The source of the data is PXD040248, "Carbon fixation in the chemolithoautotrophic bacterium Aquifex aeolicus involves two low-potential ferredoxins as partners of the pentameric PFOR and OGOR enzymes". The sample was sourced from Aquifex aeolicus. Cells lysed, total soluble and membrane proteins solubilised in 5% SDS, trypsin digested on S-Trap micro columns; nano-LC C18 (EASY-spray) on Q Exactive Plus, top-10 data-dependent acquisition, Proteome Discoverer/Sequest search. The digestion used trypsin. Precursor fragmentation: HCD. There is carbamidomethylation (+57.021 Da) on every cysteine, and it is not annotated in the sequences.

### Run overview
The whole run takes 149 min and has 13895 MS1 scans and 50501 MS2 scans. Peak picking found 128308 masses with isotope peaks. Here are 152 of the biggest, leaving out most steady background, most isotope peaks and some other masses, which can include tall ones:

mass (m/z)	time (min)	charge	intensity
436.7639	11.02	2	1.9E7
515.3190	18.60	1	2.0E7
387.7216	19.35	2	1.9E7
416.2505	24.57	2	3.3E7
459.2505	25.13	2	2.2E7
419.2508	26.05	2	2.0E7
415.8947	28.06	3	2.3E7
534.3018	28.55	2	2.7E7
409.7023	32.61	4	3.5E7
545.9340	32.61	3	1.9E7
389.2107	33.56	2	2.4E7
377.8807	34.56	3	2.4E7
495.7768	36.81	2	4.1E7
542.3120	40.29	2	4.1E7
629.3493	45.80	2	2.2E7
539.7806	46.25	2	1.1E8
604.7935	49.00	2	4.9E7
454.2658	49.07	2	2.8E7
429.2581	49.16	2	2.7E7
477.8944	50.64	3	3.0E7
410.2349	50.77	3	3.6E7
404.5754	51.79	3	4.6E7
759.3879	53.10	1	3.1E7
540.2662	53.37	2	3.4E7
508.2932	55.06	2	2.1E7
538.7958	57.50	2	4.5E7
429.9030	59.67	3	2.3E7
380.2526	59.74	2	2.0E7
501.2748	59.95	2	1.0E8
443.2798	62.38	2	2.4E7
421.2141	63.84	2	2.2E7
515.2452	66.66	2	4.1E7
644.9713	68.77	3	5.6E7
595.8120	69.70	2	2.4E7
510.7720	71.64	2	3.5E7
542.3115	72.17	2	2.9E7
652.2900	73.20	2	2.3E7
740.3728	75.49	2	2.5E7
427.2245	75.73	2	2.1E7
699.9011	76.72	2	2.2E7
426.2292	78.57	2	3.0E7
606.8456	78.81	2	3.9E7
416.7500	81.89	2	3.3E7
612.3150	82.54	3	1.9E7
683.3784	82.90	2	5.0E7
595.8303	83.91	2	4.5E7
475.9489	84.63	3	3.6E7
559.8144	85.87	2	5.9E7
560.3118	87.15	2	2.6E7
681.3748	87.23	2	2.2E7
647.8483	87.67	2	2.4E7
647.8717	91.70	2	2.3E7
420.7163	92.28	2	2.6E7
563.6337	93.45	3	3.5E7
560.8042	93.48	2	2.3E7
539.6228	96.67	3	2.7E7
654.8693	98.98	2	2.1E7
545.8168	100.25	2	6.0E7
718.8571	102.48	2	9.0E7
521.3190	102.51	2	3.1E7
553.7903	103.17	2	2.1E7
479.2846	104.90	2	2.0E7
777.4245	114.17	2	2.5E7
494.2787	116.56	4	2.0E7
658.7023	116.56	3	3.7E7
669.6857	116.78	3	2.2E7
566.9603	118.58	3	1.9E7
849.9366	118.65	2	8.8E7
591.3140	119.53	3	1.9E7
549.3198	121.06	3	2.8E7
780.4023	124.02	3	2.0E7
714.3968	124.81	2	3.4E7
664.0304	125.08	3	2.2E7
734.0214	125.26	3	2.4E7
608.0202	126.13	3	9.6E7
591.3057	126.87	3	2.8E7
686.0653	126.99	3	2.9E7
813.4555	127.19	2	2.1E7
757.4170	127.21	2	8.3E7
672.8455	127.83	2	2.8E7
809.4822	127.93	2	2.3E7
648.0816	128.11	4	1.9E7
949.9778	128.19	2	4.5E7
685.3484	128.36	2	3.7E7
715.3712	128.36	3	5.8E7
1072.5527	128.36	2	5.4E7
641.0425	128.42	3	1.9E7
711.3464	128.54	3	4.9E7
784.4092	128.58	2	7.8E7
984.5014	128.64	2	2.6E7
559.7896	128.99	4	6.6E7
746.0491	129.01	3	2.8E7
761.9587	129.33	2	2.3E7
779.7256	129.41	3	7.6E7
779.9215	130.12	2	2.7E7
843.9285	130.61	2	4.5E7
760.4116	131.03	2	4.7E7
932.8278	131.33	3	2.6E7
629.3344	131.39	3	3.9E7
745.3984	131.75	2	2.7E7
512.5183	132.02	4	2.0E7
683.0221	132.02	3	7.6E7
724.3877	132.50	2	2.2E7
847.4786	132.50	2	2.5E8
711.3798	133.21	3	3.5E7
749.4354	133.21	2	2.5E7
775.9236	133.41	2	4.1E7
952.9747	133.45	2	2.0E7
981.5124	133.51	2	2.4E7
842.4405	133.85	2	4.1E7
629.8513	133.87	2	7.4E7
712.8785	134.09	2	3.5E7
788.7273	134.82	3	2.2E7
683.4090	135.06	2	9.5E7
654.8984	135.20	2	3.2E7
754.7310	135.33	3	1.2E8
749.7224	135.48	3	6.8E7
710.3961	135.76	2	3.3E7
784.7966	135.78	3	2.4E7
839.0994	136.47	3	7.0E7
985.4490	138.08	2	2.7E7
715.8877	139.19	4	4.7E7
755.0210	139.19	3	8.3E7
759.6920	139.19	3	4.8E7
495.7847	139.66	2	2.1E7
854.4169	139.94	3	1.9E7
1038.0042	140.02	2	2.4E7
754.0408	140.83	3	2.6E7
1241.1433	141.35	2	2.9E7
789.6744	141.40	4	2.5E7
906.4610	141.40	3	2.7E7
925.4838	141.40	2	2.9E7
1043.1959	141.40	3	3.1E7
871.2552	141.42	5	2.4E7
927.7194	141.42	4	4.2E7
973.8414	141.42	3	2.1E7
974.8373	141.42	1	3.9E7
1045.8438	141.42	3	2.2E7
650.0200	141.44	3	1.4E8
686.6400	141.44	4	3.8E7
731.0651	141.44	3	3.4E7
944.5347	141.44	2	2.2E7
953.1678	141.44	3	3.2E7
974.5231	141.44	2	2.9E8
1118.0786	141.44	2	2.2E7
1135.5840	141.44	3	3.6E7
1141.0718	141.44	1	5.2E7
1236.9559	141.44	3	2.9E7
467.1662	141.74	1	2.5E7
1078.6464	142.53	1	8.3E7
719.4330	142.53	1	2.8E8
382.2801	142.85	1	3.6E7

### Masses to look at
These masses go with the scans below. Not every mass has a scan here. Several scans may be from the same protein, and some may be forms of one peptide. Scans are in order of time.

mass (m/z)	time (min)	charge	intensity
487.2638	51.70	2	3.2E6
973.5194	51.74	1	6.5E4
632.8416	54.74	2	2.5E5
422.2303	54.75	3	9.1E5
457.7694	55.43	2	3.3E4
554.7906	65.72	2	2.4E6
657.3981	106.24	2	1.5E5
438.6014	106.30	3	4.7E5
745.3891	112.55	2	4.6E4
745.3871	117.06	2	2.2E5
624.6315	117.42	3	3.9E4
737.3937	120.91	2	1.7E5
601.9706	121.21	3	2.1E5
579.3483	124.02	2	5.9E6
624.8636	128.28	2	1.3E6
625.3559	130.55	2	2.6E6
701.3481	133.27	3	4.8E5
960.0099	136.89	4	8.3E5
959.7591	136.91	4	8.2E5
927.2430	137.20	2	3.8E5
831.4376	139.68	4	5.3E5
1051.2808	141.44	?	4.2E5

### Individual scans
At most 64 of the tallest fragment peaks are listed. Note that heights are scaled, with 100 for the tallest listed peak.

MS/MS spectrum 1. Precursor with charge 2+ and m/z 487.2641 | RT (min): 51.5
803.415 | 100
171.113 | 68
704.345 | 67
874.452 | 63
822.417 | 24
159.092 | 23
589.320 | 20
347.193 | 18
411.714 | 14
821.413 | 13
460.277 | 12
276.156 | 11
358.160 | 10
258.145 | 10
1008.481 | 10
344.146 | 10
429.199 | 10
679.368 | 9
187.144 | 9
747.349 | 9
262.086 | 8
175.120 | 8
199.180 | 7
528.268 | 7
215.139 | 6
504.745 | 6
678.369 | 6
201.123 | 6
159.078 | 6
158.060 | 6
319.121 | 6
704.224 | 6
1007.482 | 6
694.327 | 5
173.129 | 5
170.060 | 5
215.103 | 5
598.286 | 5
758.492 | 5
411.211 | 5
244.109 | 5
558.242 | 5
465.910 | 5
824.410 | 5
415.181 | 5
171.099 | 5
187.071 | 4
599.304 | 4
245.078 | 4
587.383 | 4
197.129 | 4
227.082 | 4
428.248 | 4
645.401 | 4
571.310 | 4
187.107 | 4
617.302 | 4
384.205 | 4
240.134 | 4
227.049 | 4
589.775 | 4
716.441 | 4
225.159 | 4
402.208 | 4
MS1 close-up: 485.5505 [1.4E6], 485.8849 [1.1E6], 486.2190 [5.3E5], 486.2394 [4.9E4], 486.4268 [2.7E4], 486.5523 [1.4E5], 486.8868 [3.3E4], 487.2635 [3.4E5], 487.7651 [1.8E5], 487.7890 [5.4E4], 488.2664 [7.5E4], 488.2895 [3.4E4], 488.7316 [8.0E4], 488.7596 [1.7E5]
Peaks accounted for:
| m/z | ion |
|---|---|
| 276.156 | y(2) +EK |
| 347.193 | y(3) +A |
| 460.277 | y(4) +L |
| 589.320 | y(5) +E |
| 704.345 | y(6) +D |
| 803.415 | y(7) +V |
| 402.208 | y(7)^2+ |
| 874.452 | y(8) +A |
| 171.113 | b(2) +VA |
| 258.145 | y(2)-H2O |
| 571.310 | y(5)-H2O |
| 187.107 | VD-CO internal |
| 215.103 | VD internal |
| 245.078 | DE internal |
| 344.146 | VDE internal |
| 358.160 | DEL internal |
| 415.181 | AVDE internal |
| 429.199 | DELA internal |
Possible identities:
  VAVDELAEK | 0.99
Source protein: DNA-directed RNA polymerase subunit alpha (rpoA, O66483)

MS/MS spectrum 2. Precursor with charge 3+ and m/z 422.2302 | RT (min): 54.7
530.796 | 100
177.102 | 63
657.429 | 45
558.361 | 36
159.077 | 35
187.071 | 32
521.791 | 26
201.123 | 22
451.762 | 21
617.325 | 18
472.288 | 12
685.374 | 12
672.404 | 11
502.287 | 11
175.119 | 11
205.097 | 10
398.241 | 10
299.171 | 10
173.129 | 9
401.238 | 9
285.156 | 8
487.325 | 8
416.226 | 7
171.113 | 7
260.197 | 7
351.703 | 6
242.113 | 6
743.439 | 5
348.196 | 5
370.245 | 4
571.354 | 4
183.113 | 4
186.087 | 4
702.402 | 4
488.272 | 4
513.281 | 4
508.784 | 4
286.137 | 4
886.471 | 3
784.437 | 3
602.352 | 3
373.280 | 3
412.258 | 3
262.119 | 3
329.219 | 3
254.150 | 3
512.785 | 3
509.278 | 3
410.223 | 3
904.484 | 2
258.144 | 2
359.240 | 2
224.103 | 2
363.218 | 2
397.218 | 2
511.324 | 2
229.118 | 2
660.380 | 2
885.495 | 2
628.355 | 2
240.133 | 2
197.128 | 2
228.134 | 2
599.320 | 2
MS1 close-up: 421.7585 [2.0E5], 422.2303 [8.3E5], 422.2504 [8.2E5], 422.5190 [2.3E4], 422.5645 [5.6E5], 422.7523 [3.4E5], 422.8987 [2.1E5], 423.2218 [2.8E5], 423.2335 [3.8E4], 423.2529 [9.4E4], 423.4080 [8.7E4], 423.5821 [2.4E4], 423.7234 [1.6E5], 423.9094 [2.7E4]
Peaks accounted for:
| m/z | ion |
|---|---|
| 175.119 | y(1) +R |
| 702.402 | y(6) |
| 351.703 | y(6)^2+ |
| 401.238 | y(7)^2+ +V |
| 451.762 | y(8)^2+ +T |
| 502.287 | y(9)^2+ +T |
| 530.796 | y(10)^2+ +G |
| 205.097 | b(2) +GF |
| 262.119 | b(3) +G |
| 628.355 | y(5)-NH3 |
| 685.374 | y(6)-NH3 |
| 784.437 | y(7)-NH3 |
| 885.495 | y(8)-NH3 |
| 521.791 | y(10)-H2O^2+ |
| 177.102 | a(2) |
| 416.226 | precursor-H2O^3+ |
| 159.077 | GT internal |
| 173.129 | TV-CO internal |
| 183.113 | TV-H2O internal |
| 201.123 | TV internal |
| 240.133 | TVG-H2O internal |
| 258.144 | TVG internal |
Possible identities:
  GFGTTVGNSLRR | 0.99
Source protein: DNA-directed RNA polymerase subunit alpha (rpoA, O66483)
Likely also present: VATVSLPR, charge 2, m/z 421.76; its peaks: b(2) 171.113, y(4) 472.288, y(5) 571.354, y(6) 672.404, y(7) 743.439

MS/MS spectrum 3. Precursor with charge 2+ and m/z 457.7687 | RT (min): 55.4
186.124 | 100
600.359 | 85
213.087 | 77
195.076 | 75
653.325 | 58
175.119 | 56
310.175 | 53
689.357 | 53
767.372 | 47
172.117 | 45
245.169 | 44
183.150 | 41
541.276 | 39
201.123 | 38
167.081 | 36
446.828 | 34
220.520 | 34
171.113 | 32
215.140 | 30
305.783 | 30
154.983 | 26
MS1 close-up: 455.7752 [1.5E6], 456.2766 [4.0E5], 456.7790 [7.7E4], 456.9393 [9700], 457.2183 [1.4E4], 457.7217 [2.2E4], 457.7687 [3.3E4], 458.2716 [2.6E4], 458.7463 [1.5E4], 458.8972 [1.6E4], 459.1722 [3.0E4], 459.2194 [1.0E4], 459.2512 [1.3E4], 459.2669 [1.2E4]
Peaks accounted for: no assignments
Possible identities: no peptide assigned

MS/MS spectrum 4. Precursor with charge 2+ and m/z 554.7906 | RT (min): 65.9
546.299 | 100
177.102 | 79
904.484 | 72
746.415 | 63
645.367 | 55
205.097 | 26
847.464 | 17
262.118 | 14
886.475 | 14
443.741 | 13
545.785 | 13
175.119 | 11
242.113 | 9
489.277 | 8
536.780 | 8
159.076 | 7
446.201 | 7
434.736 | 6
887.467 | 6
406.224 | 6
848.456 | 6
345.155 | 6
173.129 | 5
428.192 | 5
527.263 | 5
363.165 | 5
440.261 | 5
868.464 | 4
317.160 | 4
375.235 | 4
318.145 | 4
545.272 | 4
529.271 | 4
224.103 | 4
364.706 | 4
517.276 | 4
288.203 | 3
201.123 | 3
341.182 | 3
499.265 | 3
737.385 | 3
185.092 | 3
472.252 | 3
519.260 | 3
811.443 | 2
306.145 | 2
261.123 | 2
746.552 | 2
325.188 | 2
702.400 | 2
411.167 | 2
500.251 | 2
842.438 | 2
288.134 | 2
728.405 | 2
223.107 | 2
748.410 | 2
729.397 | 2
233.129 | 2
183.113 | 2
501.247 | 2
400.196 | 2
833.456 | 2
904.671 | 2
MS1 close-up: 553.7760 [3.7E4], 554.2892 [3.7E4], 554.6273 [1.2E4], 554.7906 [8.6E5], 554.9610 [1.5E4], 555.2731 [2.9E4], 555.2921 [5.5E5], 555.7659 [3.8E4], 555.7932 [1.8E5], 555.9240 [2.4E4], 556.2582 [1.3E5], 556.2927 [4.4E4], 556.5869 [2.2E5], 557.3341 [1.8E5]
Against scan 2, the neutral mass is about 156.10 Da lighter. Shared peaks include that scan's b(2), b(3) and y(1). Shifted by that mass: scan 2's y(6) to 546.299 (y(5) here).
Peaks accounted for:
| m/z | ion |
|---|---|
| 175.119 | y(1) +R |
| 288.203 | y(2) +L |
| 375.235 | y(3) +S |
| 489.277 | y(4) +N |
| 546.299 | y(5) +G |
| 645.367 | y(6) +V |
| 746.415 | y(7) +T |
| 847.464 | y(8) +T |
| 904.484 | y(9) +G |
| 205.097 | b(2) +GF |
| 262.118 | b(3) +G |
| 363.165 | b(4) +T |
| 472.252 | y(4)-NH3 |
| 529.271 | y(5)-NH3 |
| 728.405 | y(7)-H2O |
| 364.706 | y(7)-H2O^2+ |
| 886.475 | y(9)-H2O |
| 443.741 | y(9)-H2O^2+ |
| 517.276 | y(10)-H2O^2+ |
| 345.155 | b(4)-H2O |
| 446.201 | b(5)-H2O |
| 545.272 | b(6)-H2O |
| 177.102 | a(2) |
| 545.785 | precursor-H2O^2+ |
| 159.076 | GT internal |
| 173.129 | TV-CO internal |
| 183.113 | TV-H2O internal |
| 201.123 | TV internal |
| 288.134 | FGT-H2O internal |
| 306.145 | FGT internal |
Possible identities:
  GFGTTVGNSLR | 0.99
Source protein: DNA-directed RNA polymerase subunit alpha (rpoA, O66483)

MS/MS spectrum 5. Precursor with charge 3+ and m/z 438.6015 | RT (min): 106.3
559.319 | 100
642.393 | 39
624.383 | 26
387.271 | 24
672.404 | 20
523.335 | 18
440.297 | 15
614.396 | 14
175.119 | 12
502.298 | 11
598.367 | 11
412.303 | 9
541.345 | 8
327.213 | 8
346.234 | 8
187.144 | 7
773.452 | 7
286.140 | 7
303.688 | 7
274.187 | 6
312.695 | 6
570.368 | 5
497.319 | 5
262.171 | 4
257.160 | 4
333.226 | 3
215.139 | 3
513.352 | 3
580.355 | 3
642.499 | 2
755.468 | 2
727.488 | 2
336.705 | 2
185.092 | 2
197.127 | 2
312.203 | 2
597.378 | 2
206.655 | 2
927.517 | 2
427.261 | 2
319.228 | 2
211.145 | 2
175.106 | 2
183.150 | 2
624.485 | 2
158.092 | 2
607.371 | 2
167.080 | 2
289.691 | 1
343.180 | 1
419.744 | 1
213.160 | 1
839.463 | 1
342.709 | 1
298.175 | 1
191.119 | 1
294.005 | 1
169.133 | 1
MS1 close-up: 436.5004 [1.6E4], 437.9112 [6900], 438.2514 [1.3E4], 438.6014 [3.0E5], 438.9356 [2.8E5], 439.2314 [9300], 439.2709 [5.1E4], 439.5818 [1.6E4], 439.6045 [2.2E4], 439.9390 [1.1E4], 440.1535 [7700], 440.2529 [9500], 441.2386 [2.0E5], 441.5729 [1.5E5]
Peaks accounted for:
| m/z | ion |
|---|---|
| 175.119 | y(1) +R |
| 274.187 | y(2) +V |
| 387.271 | y(3) +L |
| 502.298 | y(4) +D |
| 559.319 | y(5) +G |
| 672.404 | y(6) +I |
| 336.705 | y(6)^2+ |
| 773.452 | y(7) +T |
| 327.213 | b(3) +RIG |
| 440.297 | b(4) +I |
| 541.345 | b(5) +T |
| 642.393 | b(6) +T |
| 927.517 | b(9) +IGD |
| 158.092 | y(1)-NH3 |
| 257.160 | y(2)-NH3 |
| 523.335 | b(5)-H2O |
| 262.171 | b(5)-H2O^2+ |
| 624.383 | b(6)-H2O |
| 312.695 | b(6)-H2O^2+ |
| 412.303 | a(4) |
| 513.352 | a(5) |
| 614.396 | a(6) |
| 187.144 | IT-CO internal |
| 197.127 | IT-H2O internal |
| 213.160 | LV internal |
| 215.139 | IT internal |
| 286.140 | IGD internal |
Possible identities:
  RIGITTIGDLVR | 0.99
Source protein: DNA-directed RNA polymerase subunit alpha (rpoA, O66483)

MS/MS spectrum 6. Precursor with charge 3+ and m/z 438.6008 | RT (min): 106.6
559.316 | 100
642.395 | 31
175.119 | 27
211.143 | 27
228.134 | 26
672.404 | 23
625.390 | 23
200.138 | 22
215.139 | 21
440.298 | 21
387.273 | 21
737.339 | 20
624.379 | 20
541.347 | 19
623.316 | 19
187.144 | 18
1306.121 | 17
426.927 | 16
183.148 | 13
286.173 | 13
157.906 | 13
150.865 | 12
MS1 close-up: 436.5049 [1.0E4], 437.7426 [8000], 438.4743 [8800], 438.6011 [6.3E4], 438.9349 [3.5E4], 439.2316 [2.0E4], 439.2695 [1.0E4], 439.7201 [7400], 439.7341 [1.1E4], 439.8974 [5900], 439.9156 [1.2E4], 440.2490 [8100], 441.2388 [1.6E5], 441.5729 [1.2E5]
The same precursor as scan 5 and at about the same time. Recurring here: scan 5's b(4), b(5), b(6), y(1), y(3), y(5) and y(6).
Peaks accounted for:
| m/z | ion |
|---|---|
| 175.119 | y(1) +R |
| 387.273 | y(3) +LV |
| 559.316 | y(5) +GD |
| 672.404 | y(6) +I |
| 440.298 | b(4) |
| 541.347 | b(5) +T |
| 642.395 | b(6) +T |
| 624.379 | b(6)-H2O |
| 187.144 | IT-CO internal |
| 215.139 | IT internal |
Possible identities:
  RIGITTIGDLVR | 0.99
Source protein: DNA-directed RNA polymerase subunit alpha (rpoA, O66483)

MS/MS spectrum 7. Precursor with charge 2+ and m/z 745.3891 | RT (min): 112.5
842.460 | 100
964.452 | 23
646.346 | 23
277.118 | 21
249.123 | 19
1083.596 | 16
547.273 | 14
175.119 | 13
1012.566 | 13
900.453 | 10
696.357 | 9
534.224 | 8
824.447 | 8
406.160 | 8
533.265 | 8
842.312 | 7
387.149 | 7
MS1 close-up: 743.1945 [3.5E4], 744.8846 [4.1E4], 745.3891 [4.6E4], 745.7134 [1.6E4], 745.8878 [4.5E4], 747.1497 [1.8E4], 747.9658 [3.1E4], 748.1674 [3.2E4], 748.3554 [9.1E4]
Peaks accounted for:
| m/z | ion |
|---|---|
| 175.119 | y(1) +R |
| 533.265 | y(4) +ETQ |
| 646.346 | y(5) +I |
| 964.452 | y(8) +GM[Oxidation]N |
| 900.453 | y(8)-CH4SO |
Possible identities:
  LGLELGM[Oxidation]NIETQR | 0.90
Source protein: DNA-directed RNA polymerase subunit alpha (rpoA, O66483)
Likely also present: FEEAGIPVVGDDIK, charge 2, m/z 744.88; its peaks: b(2) 277.118, b(3) 406.160, y(5) 547.273, y(8) 842.460, y(10) 1012.566

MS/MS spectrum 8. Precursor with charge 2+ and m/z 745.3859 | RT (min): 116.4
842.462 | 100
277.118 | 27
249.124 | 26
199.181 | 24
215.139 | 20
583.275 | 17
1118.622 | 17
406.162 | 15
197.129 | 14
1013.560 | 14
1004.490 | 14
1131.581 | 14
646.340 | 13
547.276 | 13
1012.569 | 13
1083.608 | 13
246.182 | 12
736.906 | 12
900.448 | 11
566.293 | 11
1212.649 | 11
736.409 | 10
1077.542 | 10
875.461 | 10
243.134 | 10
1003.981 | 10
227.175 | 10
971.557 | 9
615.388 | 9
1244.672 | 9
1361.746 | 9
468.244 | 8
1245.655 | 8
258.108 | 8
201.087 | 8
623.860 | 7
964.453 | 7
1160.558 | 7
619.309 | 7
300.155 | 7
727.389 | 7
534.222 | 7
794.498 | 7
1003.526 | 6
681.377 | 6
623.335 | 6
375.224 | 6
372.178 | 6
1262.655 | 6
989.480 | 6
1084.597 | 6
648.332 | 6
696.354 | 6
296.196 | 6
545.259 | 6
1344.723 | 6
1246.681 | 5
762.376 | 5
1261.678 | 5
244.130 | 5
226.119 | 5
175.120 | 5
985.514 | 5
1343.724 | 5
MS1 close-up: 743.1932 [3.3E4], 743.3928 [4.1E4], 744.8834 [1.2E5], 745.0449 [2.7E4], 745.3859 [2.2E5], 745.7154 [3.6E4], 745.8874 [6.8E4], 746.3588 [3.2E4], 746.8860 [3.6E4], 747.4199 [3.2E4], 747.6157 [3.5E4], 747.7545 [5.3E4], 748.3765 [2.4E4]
Peaks accounted for:
| m/z | ion |
|---|---|
| 375.224 | y(3) +DIK |
| 547.276 | y(5) +GD |
| 646.340 | y(6) +V |
| 842.462 | y(8) +PV |
| 1012.569 | y(10) +GI |
| 1083.608 | y(11) +A |
| 1212.649 | y(12) +E |
| 277.118 | b(2) +FE |
| 406.162 | b(3) +E |
| 534.222 | b(5) +AG |
| 249.124 | a(2) |
| 258.108 | EAG internal |
| 296.196 | PVV internal |
| 468.244 | PVVGD internal |
| 583.275 | PVVGDD internal |
Possible identities:
  FEEAGIPVVGDDIK with an M+1 precursor | 0.90
Source protein: Myo-inositol-1-phosphate synthase GAPDH-like domain-containing protein (aq_1763, O67641)

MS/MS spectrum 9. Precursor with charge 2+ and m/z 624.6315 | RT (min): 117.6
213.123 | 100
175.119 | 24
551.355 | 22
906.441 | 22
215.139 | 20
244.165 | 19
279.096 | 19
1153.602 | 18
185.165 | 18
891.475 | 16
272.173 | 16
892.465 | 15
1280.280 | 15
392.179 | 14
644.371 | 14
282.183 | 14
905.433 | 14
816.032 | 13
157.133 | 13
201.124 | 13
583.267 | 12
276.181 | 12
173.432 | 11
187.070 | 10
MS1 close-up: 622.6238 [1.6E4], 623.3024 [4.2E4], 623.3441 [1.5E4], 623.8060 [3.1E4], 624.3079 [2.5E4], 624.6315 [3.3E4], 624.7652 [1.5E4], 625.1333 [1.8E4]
Peaks accounted for: no assignments
Possible identities: none found

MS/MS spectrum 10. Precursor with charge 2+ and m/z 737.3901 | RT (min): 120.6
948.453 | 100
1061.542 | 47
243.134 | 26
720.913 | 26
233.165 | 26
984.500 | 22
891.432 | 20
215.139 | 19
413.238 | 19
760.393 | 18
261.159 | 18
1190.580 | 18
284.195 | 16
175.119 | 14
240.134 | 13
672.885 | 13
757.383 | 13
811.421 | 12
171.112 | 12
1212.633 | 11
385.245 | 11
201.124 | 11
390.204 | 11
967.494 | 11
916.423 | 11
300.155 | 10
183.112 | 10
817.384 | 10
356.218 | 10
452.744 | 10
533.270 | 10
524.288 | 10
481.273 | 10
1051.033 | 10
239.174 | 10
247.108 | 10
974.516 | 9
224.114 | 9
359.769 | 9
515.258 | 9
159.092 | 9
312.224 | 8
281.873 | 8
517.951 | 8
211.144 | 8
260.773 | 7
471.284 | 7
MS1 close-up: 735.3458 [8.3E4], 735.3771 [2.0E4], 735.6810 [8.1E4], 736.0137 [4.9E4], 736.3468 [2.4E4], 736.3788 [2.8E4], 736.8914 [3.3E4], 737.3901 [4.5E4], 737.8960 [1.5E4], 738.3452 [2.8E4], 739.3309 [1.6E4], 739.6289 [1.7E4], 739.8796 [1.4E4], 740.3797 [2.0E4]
Against scan 7, the neutral mass is about 16.00 Da lighter. Recurring here: that scan's y(1) and y(4). Shifted by that mass: scan 7's y(8) to 948.453.
Peaks accounted for:
| m/z | ion |
|---|---|
| 175.119 | y(1) +R |
| 533.270 | y(4) +ETQ |
| 760.393 | y(6) +NI |
| 891.432 | y(7) +M |
| 948.453 | y(8) +G |
| 1061.542 | y(9) +L |
| 1190.580 | y(10) +E |
| 171.112 | b(2) +LG |
| 284.195 | b(3) +L |
| 413.238 | b(4) +E |
| 515.258 | y(4)-H2O |
| 385.245 | a(4) |
| 300.155 | GLE internal |
| 356.218 | LEL internal |
Possible identities:
  LGLELGMNIETQR | 0.99
Source protein: DNA-directed RNA polymerase subunit alpha (rpoA, O66483)

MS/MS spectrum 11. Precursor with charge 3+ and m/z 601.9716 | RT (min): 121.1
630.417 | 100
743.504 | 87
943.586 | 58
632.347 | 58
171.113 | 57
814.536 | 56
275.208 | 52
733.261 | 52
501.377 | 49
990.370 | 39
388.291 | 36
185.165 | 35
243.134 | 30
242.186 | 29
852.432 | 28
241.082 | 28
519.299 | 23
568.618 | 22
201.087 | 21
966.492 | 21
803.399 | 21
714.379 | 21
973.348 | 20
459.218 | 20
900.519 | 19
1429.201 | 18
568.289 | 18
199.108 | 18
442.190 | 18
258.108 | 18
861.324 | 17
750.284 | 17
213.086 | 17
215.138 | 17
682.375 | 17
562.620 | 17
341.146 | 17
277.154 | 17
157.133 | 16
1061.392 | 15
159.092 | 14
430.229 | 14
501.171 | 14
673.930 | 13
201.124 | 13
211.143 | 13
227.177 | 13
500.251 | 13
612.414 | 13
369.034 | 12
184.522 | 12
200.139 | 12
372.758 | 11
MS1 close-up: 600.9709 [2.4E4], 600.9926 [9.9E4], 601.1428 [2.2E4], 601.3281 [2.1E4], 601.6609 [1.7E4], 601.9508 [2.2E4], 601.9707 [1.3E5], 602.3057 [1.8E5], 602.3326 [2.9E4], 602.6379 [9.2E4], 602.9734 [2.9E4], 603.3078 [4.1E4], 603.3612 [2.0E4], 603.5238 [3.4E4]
Peaks accounted for:
| m/z | ion |
|---|---|
| 275.208 | y(2) +KK |
| 388.291 | y(3) +L |
| 501.377 | y(4) +I |
| 630.417 | y(5) +E |
| 743.504 | y(6) +I |
| 814.536 | y(7) +A |
| 943.586 | y(8) +E |
| 803.399 | y(13)^2+ |
| 568.289 | y(14)^3+ +P |
| 199.108 | b(2) +TP |
| 442.190 | b(4) +DQ |
| 733.261 | b(6) +CM |
| 861.324 | b(7) +Q |
| 990.370 | b(8) +E |
| 1061.392 | b(9) +A |
| 612.414 | y(5)-H2O |
| 973.348 | b(8)-NH3 |
| 171.113 | a(2) |
| 201.087 | EA internal |
| 213.086 | PD internal |
| 215.138 | IE-CO internal |
| 227.177 | IL internal |
| 242.186 | LK internal |
| 243.134 | IE internal |
| 258.108 | QE internal |
| 341.146 | PDQ internal |
Possible identities:
  TPDQCMQEAIEILKK | 0.99
Source protein: DNA-directed RNA polymerase subunit alpha (rpoA, O66483)

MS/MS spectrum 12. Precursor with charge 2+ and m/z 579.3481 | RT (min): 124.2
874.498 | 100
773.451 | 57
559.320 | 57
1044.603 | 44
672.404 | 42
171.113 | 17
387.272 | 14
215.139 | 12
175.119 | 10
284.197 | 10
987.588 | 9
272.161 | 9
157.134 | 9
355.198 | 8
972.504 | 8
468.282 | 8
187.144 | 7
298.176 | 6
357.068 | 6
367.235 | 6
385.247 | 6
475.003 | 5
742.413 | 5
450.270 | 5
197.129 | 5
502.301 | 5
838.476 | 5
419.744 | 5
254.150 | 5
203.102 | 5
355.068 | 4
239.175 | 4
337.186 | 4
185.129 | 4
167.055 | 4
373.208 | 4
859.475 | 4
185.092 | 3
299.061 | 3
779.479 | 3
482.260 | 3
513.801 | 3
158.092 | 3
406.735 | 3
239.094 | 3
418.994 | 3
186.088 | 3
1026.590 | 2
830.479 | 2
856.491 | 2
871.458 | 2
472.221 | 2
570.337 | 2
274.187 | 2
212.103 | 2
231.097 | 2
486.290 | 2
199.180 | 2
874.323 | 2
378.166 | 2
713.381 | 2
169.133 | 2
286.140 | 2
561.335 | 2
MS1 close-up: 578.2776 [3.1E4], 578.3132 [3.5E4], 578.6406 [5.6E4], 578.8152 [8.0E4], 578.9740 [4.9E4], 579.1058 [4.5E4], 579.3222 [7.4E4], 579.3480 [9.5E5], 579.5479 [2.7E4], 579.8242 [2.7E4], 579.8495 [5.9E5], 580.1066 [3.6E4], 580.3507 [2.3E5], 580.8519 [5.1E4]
Relative to scan 6, the neutral mass is about 156.10 Da lighter. Recurring here: scan 6's y(1), y(3), y(5) and y(6). Shifted by that mass: scan 6's b(4) to 284.197 (b(3) here), b(5) to 385.247 (b(4) here), b(6) to 486.290 (b(5) here).
Peaks accounted for:
| m/z | ion |
|---|---|
| 175.119 | y(1) +R |
| 274.187 | y(2) +V |
| 387.272 | y(3) +L |
| 502.301 | y(4) +D |
| 559.320 | y(5) +G |
| 672.404 | y(6) +I |
| 773.451 | y(7) +T |
| 874.498 | y(8) +T |
| 987.588 | y(9) +I |
| 1044.603 | y(10) +G |
| 171.113 | b(2) +IG |
| 284.197 | b(3) +I |
| 385.247 | b(4) +T |
| 486.290 | b(5) +T |
| 158.092 | y(1)-NH3 |
| 856.491 | y(8)-H2O |
| 1026.590 | y(10)-H2O |
| 513.801 | y(10)-H2O^2+ |
| 367.235 | b(4)-H2O |
| 468.282 | b(5)-H2O |
| 570.337 | precursor-H2O^2+ |
| 185.092 | TT-H2O internal |
| 187.144 | IT-CO internal |
| 197.129 | IT-H2O internal |
| 203.102 | TT internal |
| 215.139 | IT internal |
| 254.150 | GIT-H2O internal |
| 272.161 | GIT internal |
| 286.140 | IGD internal |
| 373.208 | GITT internal |
Possible identities:
  IGITTIGDLVR | 0.99
Source protein: DNA-directed RNA polymerase subunit alpha (rpoA, O66483)
Likely also present: ALTEFLFSTK, charge 2, m/z 578.82; its peaks: b(2) 185.129, y(4) 482.260, y(6) 742.413, y(7) 871.458, y(8) 972.504

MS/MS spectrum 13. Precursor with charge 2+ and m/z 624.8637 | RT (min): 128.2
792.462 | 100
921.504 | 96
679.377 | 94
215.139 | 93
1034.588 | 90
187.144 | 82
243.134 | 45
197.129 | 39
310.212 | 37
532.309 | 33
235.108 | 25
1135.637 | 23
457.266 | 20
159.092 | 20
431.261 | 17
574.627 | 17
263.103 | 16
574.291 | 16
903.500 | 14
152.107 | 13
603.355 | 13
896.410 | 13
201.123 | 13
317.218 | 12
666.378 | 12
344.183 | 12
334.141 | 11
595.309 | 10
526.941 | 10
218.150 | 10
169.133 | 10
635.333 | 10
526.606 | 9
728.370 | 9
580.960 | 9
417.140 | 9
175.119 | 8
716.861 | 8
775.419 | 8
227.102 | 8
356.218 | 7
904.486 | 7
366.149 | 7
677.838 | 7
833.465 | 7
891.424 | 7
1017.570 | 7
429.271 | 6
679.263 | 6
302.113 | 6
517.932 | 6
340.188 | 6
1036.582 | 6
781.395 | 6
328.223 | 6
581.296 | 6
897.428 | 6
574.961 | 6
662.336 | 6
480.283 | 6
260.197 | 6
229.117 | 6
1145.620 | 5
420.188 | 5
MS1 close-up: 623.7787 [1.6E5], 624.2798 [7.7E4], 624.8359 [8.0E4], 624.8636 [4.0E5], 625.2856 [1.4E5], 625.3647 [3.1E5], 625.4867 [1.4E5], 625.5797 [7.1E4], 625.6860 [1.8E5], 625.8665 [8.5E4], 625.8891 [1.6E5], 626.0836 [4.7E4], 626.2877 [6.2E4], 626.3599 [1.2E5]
Peaks accounted for:
| m/z | ion |
|---|---|
| 260.197 | y(2) +IK |
| 317.218 | y(3) +G |
| 431.261 | y(4) +N |
| 532.309 | y(5) +T |
| 679.377 | y(6) +F |
| 792.462 | y(7) +I |
| 921.504 | y(8) +E |
| 1034.588 | y(9) +L |
| 1135.637 | y(10) +T |
| 215.139 | b(2) +LT |
| 328.223 | b(3) +L |
| 457.266 | b(4) +E |
| 903.500 | y(8)-H2O |
| 1017.570 | y(9)-NH3 |
| 197.129 | b(2)-H2O |
| 310.212 | b(3)-H2O |
| 187.144 | a(2) |
| 429.271 | a(4) |
| 243.134 | LE internal |
| 344.183 | TLE internal |
| 356.218 | LEI internal |
| 420.188 | FTNG internal |
Possible identities:
  LTLEIFTNGIK | 0.99
Source protein: DNA-directed RNA polymerase subunit alpha (rpoA, O66483)

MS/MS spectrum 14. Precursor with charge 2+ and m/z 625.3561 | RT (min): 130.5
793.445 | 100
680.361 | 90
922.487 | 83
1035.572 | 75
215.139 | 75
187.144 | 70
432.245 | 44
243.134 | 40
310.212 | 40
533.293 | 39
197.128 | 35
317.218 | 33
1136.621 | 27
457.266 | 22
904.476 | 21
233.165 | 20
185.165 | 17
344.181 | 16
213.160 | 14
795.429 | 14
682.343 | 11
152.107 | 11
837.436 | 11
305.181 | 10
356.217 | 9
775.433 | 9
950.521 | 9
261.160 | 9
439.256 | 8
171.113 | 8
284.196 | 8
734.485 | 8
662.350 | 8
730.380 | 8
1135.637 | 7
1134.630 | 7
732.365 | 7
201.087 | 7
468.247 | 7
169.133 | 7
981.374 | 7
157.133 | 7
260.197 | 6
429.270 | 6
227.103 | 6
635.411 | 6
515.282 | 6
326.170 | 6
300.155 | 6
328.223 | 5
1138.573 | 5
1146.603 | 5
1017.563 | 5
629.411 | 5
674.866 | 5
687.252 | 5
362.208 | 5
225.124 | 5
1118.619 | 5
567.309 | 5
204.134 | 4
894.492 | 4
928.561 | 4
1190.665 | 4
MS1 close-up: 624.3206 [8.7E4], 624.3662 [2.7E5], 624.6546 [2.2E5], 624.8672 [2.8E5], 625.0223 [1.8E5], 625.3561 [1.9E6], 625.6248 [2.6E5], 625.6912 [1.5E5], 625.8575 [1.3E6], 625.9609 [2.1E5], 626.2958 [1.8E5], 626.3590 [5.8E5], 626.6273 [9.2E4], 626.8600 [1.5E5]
Against scan 13, the neutral mass is about 0.98 Da heavier. Recurring here: scan 13's b(2), b(3), b(4), y(2) and y(3). Shifted by that mass: that scan's y(4) to 432.245, y(5) to 533.293, y(6) to 680.361, y(7) to 793.445, y(8) to 922.487.
Peaks accounted for:
| m/z | ion |
|---|---|
| 260.197 | y(2) +IK |
| 317.218 | y(3) +G |
| 432.245 | y(4) +N[Deamidated] |
| 533.293 | y(5) +T |
| 680.361 | y(6) +F |
| 793.445 | y(7) +I |
| 922.487 | y(8) +E |
| 1035.572 | y(9) +L |
| 1136.621 | y(10) +T |
| 215.139 | b(2) +LT |
| 328.223 | b(3) +L |
| 457.266 | b(4) +E |
| 515.282 | y(5)-H2O |
| 662.350 | y(6)-H2O |
| 775.433 | y(7)-H2O |
| 904.476 | y(8)-H2O |
| 1017.563 | y(9)-H2O |
| 1118.619 | y(10)-H2O |
| 197.128 | b(2)-H2O |
| 310.212 | b(3)-H2O |
| 439.256 | b(4)-H2O |
| 187.144 | a(2) |
| 429.270 | a(4) |
| 171.113 | GI internal |
| 225.124 | LE-H2O internal |
| 233.165 | IF-CO internal |
| 243.134 | LE internal |
| 261.160 | IF internal |
| 326.170 | TLE-H2O internal |
| 344.181 | TLE internal |
| 356.217 | LEI internal |
| 362.208 | IFT internal |
Possible identities:
  LTLEIFTN[Deamidated]GIK | 0.99
Source protein: DNA-directed RNA polymerase subunit alpha (rpoA, O66483)

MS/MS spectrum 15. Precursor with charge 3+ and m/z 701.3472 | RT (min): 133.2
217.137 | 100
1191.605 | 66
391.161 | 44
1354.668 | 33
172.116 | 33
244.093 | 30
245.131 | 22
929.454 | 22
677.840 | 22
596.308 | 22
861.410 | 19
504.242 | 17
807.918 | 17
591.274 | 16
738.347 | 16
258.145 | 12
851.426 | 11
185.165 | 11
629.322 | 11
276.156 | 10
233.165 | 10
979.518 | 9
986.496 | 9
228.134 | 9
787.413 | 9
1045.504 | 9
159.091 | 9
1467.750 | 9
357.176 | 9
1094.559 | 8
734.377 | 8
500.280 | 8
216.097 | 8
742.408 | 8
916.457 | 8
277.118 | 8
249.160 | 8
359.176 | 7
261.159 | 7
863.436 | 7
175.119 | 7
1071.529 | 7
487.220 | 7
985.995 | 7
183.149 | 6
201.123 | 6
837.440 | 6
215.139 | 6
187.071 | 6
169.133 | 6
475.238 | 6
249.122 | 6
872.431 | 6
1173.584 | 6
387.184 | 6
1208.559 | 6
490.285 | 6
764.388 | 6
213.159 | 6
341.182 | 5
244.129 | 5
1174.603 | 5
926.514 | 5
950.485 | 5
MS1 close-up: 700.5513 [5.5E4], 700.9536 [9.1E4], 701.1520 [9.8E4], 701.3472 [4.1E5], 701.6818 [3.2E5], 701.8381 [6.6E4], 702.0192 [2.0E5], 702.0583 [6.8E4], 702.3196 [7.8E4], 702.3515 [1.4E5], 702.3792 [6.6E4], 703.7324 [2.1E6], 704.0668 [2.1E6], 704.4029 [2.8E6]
Peaks accounted for:
| m/z | ion |
|---|---|
| 276.156 | y(2) +EK |
| 591.274 | y(4) +WE |
| 738.347 | y(5) +F |
| 851.426 | y(6) +I |
| 979.518 | y(7) +K |
| 1094.559 | y(8) +D |
| 1191.605 | y(9) +P |
| 596.308 | y(9)^2+ |
| 1354.668 | y(10) +Y |
| 677.840 | y(10)^2+ |
| 1467.750 | y(11) +I |
| 734.377 | y(11)^2+ |
| 807.918 | y(12)^2+ +F |
| 872.431 | y(13)^2+ +E |
| 929.454 | y(14)^2+ +N |
| 985.995 | y(15)^2+ +L |
| 245.131 | b(2) +ML |
| 359.176 | b(3) +N |
| 258.145 | y(2)-H2O |
| 387.184 | y(3)-H2O |
| 1173.584 | y(9)-H2O |
| 863.436 | y(13)-H2O^2+ |
| 217.137 | a(2) |
| 216.097 | NE-CO internal |
| 228.134 | LN internal |
| 233.165 | FI-CO internal |
| 244.093 | NE internal |
| 244.129 | DK internal |
| 249.122 | EF-CO internal |
| 261.159 | FI internal |
| 277.118 | EF internal |
| 341.182 | PDK internal |
| 357.176 | LNE internal |
| 391.161 | NEF internal |
| 504.242 | LNEF internal |
| 787.413 | PDKIFW internal |
| 159.091 | imm. W |
| 986.496 | y(15)^2+ 13C |
Possible identities:
  MLNEFIYPDKIFWEEK | 0.99
Source protein: DNA-directed RNA polymerase subunit alpha (rpoA, O66483)

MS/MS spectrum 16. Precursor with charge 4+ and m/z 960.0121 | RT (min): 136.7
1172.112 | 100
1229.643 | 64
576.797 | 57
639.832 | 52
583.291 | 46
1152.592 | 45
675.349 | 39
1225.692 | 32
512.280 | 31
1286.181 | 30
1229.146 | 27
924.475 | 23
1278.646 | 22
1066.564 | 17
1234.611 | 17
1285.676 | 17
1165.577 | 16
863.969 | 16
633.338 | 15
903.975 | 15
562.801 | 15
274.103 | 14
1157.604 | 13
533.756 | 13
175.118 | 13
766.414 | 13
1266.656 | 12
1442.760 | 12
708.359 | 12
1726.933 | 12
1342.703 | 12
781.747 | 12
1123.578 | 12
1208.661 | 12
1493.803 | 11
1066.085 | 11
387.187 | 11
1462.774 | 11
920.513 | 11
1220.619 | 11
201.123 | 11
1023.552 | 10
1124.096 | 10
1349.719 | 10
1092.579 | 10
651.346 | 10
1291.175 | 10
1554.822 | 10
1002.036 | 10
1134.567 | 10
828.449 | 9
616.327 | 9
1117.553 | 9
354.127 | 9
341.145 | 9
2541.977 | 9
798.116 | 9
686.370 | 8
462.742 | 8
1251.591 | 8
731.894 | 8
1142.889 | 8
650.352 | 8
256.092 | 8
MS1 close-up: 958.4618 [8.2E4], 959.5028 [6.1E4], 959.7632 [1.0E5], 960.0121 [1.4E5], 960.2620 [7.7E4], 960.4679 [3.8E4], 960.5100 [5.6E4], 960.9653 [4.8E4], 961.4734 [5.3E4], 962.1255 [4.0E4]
Peaks accounted for:
| m/z | ion |
|---|---|
| 175.118 | y(1) +R |
| 1225.692 | y(10) |
| 828.449 | y(14)^2+ |
| 1726.933 | y(15) +A |
| 863.969 | y(15)^2+ |
| 920.513 | y(16)^2+ +I |
| 1002.036 | y(17)^2+ +Y |
| 1066.085 | y(18)^2+ +Q |
| 1123.578 | y(19)^2+ +D |
| 1172.112 | y(20)^2+ +P |
| 781.747 | y(20)^3+ |
| 1229.146 | y(21)^2+ +N |
| 1285.676 | y(22)^2+ +L |
| 274.103 | b(3) +ASD |
| 387.187 | b(4) +I |
| 616.327 | b(6) +KT |
| 924.475 | b(9) +PPN |
| 462.742 | b(9)^2+ |
| 1023.552 | b(10) +V |
| 512.280 | b(10)^2+ |
| 1152.592 | b(11) +E |
| 576.797 | b(11)^2+ |
| 633.338 | b(12)^2+ +I |
| 1208.661 | y(10)-NH3 |
| 1220.619 | y(21)-NH3^2+ |
| 256.092 | b(3)-H2O |
| 1134.567 | b(11)-H2O |
| 341.145 | PDQ internal |
| 650.352 | PPNVEI internal |
| 1229.643 | y(21)^2+ 13C |
| 1286.181 | y(22)^2+ 13C |
Possible identities:
  ASDIKTPPNVEILNPDQYIATITDPNKELNIEIR with an M+2 precursor | 0.95
Source protein: DNA-directed RNA polymerase subunit alpha (rpoA, O66483)

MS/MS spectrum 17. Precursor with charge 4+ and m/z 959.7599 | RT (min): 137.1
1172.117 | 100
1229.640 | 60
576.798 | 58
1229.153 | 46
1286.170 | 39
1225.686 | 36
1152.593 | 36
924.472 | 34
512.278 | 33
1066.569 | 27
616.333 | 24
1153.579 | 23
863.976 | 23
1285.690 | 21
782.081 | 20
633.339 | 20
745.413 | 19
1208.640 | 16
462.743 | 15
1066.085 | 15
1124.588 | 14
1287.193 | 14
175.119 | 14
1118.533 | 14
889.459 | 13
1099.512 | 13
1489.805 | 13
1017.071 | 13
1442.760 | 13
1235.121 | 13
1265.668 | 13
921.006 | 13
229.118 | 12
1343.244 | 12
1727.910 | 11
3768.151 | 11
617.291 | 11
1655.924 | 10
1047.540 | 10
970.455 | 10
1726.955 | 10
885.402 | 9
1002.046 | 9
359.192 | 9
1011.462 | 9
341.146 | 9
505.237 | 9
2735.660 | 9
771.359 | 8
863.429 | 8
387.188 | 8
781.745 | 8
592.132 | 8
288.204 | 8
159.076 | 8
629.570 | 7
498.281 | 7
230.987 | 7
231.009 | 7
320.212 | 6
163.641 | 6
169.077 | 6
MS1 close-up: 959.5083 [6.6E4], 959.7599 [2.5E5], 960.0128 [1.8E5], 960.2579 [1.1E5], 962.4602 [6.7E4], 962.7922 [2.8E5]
Peaks accounted for:
| m/z | ion |
|---|---|
| 175.119 | y(1) +R |
| 288.204 | y(2) +I |
| 1225.686 | y(10) |
| 1655.924 | y(14) |
| 1726.955 | y(15) +A |
| 863.976 | y(15)^2+ |
| 1002.046 | y(17)^2+ +YI |
| 1066.085 | y(18)^2+ +Q |
| 1172.117 | y(20)^2+ +PD |
| 781.745 | y(20)^3+ |
| 1229.153 | y(21)^2+ +N |
| 1285.690 | y(22)^2+ +L |
| 159.076 | b(2) +AS |
| 387.188 | b(4) +DI |
| 616.333 | b(6) +KT |
| 924.472 | b(9) +PPN |
| 462.743 | b(9)^2+ |
| 512.278 | b(10)^2+ +V |
| 1152.593 | b(11) +E |
| 576.798 | b(11)^2+ |
| 1265.668 | b(12) +I |
| 633.339 | b(12)^2+ |
| 359.192 | a(4) |
| 229.118 | DI internal |
| 341.146 | PDQ internal |
| 617.291 | PDQYI internal |
| 782.081 | y(20)^3+ 13C |
Possible identities:
  ASDIKTPPNVEILNPDQYIATITDPNKELNIEIR with an M+1 precursor | 0.85
Source protein: DNA-directed RNA polymerase subunit alpha (rpoA, O66483)

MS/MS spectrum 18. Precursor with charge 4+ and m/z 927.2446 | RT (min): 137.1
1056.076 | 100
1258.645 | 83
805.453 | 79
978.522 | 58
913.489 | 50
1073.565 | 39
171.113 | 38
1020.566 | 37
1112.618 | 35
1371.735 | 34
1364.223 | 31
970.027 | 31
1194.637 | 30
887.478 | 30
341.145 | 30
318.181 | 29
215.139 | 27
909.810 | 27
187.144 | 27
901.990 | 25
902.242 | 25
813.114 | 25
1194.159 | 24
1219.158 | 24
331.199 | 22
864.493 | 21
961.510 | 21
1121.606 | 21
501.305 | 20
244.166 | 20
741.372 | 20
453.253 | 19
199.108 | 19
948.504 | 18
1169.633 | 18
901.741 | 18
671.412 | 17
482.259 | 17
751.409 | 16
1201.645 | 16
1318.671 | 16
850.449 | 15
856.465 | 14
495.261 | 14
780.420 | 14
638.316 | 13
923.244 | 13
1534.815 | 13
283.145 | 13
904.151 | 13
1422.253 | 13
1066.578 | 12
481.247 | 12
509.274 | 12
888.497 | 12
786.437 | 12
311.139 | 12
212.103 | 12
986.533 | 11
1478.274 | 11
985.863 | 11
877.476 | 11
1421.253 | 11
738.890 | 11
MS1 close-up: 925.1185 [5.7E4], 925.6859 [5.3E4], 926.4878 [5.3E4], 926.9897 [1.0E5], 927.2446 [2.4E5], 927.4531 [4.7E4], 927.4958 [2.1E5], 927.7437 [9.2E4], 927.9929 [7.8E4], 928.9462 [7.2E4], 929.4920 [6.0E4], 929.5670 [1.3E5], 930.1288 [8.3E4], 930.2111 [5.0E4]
Peaks accounted for:
| m/z | ion |
|---|---|
| 805.453 | y(13)^2+ |
| 913.489 | y(15)^2+ +TD |
| 970.027 | y(16)^2+ +I |
| 1020.566 | y(17)^2+ +T |
| 1056.076 | y(18)^2+ +A |
| 1112.618 | y(19)^2+ +I |
| 1194.159 | y(20)^2+ +Y |
| 877.476 | y(22)^3+ +DQ |
| 1364.223 | y(23)^2+ +P |
| 909.810 | y(23)^3+ |
| 1421.253 | y(24)^2+ +N |
| 1169.633 | y(30)^3+ |
| 199.108 | b(2) +TP |
| 509.274 | b(5) +PNV |
| 638.316 | b(6) +E |
| 751.409 | b(7) +I |
| 864.493 | b(8) +L |
| 978.522 | b(9) +N |
| 1318.671 | b(12) +PDQ |
| 961.510 | b(9)-NH3 |
| 171.113 | a(2) |
| 187.144 | TI-CO internal |
| 212.103 | PN internal |
| 215.139 | TI internal |
| 341.145 | PDQ internal |
Possible identities:
  TPPNVEILNPDQYIATITDPNKELNIEIRVER with an M+1 precursor | 0.90
Source protein: DNA-directed RNA polymerase subunit alpha (rpoA, O66483)

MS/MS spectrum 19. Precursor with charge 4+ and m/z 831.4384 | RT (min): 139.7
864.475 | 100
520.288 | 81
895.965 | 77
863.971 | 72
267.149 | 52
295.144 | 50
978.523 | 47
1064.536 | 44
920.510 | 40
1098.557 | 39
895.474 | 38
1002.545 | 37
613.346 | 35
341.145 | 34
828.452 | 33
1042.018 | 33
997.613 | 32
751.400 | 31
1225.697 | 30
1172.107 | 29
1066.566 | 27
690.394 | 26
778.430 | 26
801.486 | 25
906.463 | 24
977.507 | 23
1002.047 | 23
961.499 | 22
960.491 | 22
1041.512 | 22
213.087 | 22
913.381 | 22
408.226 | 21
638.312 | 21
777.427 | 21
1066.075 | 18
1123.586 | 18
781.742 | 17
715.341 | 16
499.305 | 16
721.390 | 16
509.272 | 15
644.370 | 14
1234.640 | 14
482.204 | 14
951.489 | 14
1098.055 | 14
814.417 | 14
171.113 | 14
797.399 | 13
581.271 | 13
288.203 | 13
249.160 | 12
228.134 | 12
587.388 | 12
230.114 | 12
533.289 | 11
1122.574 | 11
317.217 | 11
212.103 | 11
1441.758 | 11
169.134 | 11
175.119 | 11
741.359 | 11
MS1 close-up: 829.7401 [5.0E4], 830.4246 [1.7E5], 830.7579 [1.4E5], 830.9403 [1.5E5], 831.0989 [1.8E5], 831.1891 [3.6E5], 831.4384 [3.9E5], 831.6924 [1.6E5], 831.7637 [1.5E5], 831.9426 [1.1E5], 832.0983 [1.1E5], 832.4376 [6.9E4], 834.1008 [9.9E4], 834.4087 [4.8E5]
Peaks accounted for:
| m/z | ion |
|---|---|
| 175.119 | y(1) +R |
| 288.203 | y(2) +I |
| 644.370 | y(5) +NIE |
| 1225.697 | y(10) |
| 613.346 | y(10)^2+ |
| 1441.758 | y(12) +TD |
| 721.390 | y(12)^2+ |
| 828.452 | y(14)^2+ +TI |
| 863.971 | y(15)^2+ +A |
| 920.510 | y(16)^2+ +I |
| 1002.047 | y(17)^2+ +Y |
| 1066.075 | y(18)^2+ +Q |
| 1123.586 | y(19)^2+ +D |
| 1172.107 | y(20)^2+ +P |
| 781.742 | y(20)^3+ |
| 509.272 | b(5) |
| 638.312 | b(6) +E |
| 751.400 | b(7) +I |
| 864.475 | b(8) +L |
| 978.523 | b(9) +N |
| 961.499 | b(9)-NH3 |
| 171.113 | a(2) |
| 341.145 | PDQ internal |
| 408.226 | PPNV internal |
| 1002.545 | y(17)^2+ 13C |
Possible identities:
  TPPNVEILNPDQYIATITDPNKELNIEIR with an M+2 precursor | 0.90
  TPPNVEILN[Deamidated]PDQYIATITDPNKELNIEIR with an M+1 precursor | 0.05
Source protein: DNA-directed RNA polymerase subunit alpha (rpoA, O66483)

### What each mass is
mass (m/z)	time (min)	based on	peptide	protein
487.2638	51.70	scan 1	VAVDELAEK	rpoA
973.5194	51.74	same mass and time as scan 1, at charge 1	VAVDELAEK	rpoA
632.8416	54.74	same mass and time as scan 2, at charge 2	GFGTTVGNSLRR	rpoA
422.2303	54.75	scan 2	GFGTTVGNSLRR	rpoA
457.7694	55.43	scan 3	unknown	-
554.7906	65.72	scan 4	GFGTTVGNSLR	rpoA
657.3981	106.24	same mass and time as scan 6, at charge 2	RIGITTIGDLVR	rpoA
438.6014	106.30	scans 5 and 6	RIGITTIGDLVR	rpoA
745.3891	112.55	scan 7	LGLELGM[Oxidation]NIETQR	rpoA
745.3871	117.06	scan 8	FEEAGIPVVGDDIK with an M+1 precursor	Myo-inositol-1-phosphate synthase GAPDH-like domain-containing protein (O67641)
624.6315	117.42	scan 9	unknown	-
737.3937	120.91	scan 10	LGLELGMNIETQR	rpoA
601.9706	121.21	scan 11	TPDQCMQEAIEILKK	rpoA
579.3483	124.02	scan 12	IGITTIGDLVR	rpoA
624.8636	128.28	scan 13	LTLEIFTNGIK	rpoA
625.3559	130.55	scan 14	LTLEIFTN[Deamidated]GIK	rpoA
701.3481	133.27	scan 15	MLNEFIYPDKIFWEEK	rpoA
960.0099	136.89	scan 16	ASDIKTPPNVEILNPDQYIATITDPNKELNIEIR with an M+2 precursor	rpoA
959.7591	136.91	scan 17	ASDIKTPPNVEILNPDQYIATITDPNKELNIEIR with an M+1 precursor	rpoA
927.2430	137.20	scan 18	TPPNVEILNPDQYIATITDPNKELNIEIRVER with an M+1 precursor	rpoA
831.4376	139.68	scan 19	TPPNVEILNPDQYIATITDPNKELNIEIR with an M+2 precursor	rpoA
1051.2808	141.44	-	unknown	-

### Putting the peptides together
- Scans 1, 2, 4, 5, 6, 7, 10, 11, 12, 13, 14, 15, 16, 17, 18 and 19: 12 peptides of DNA-directed RNA polymerase subunit alpha (rpoA, O66483). These scans cover residues 1-16, 31-42, 110-146, 195-220, 239-247, 267-278 and 305-317 of its 317 residues.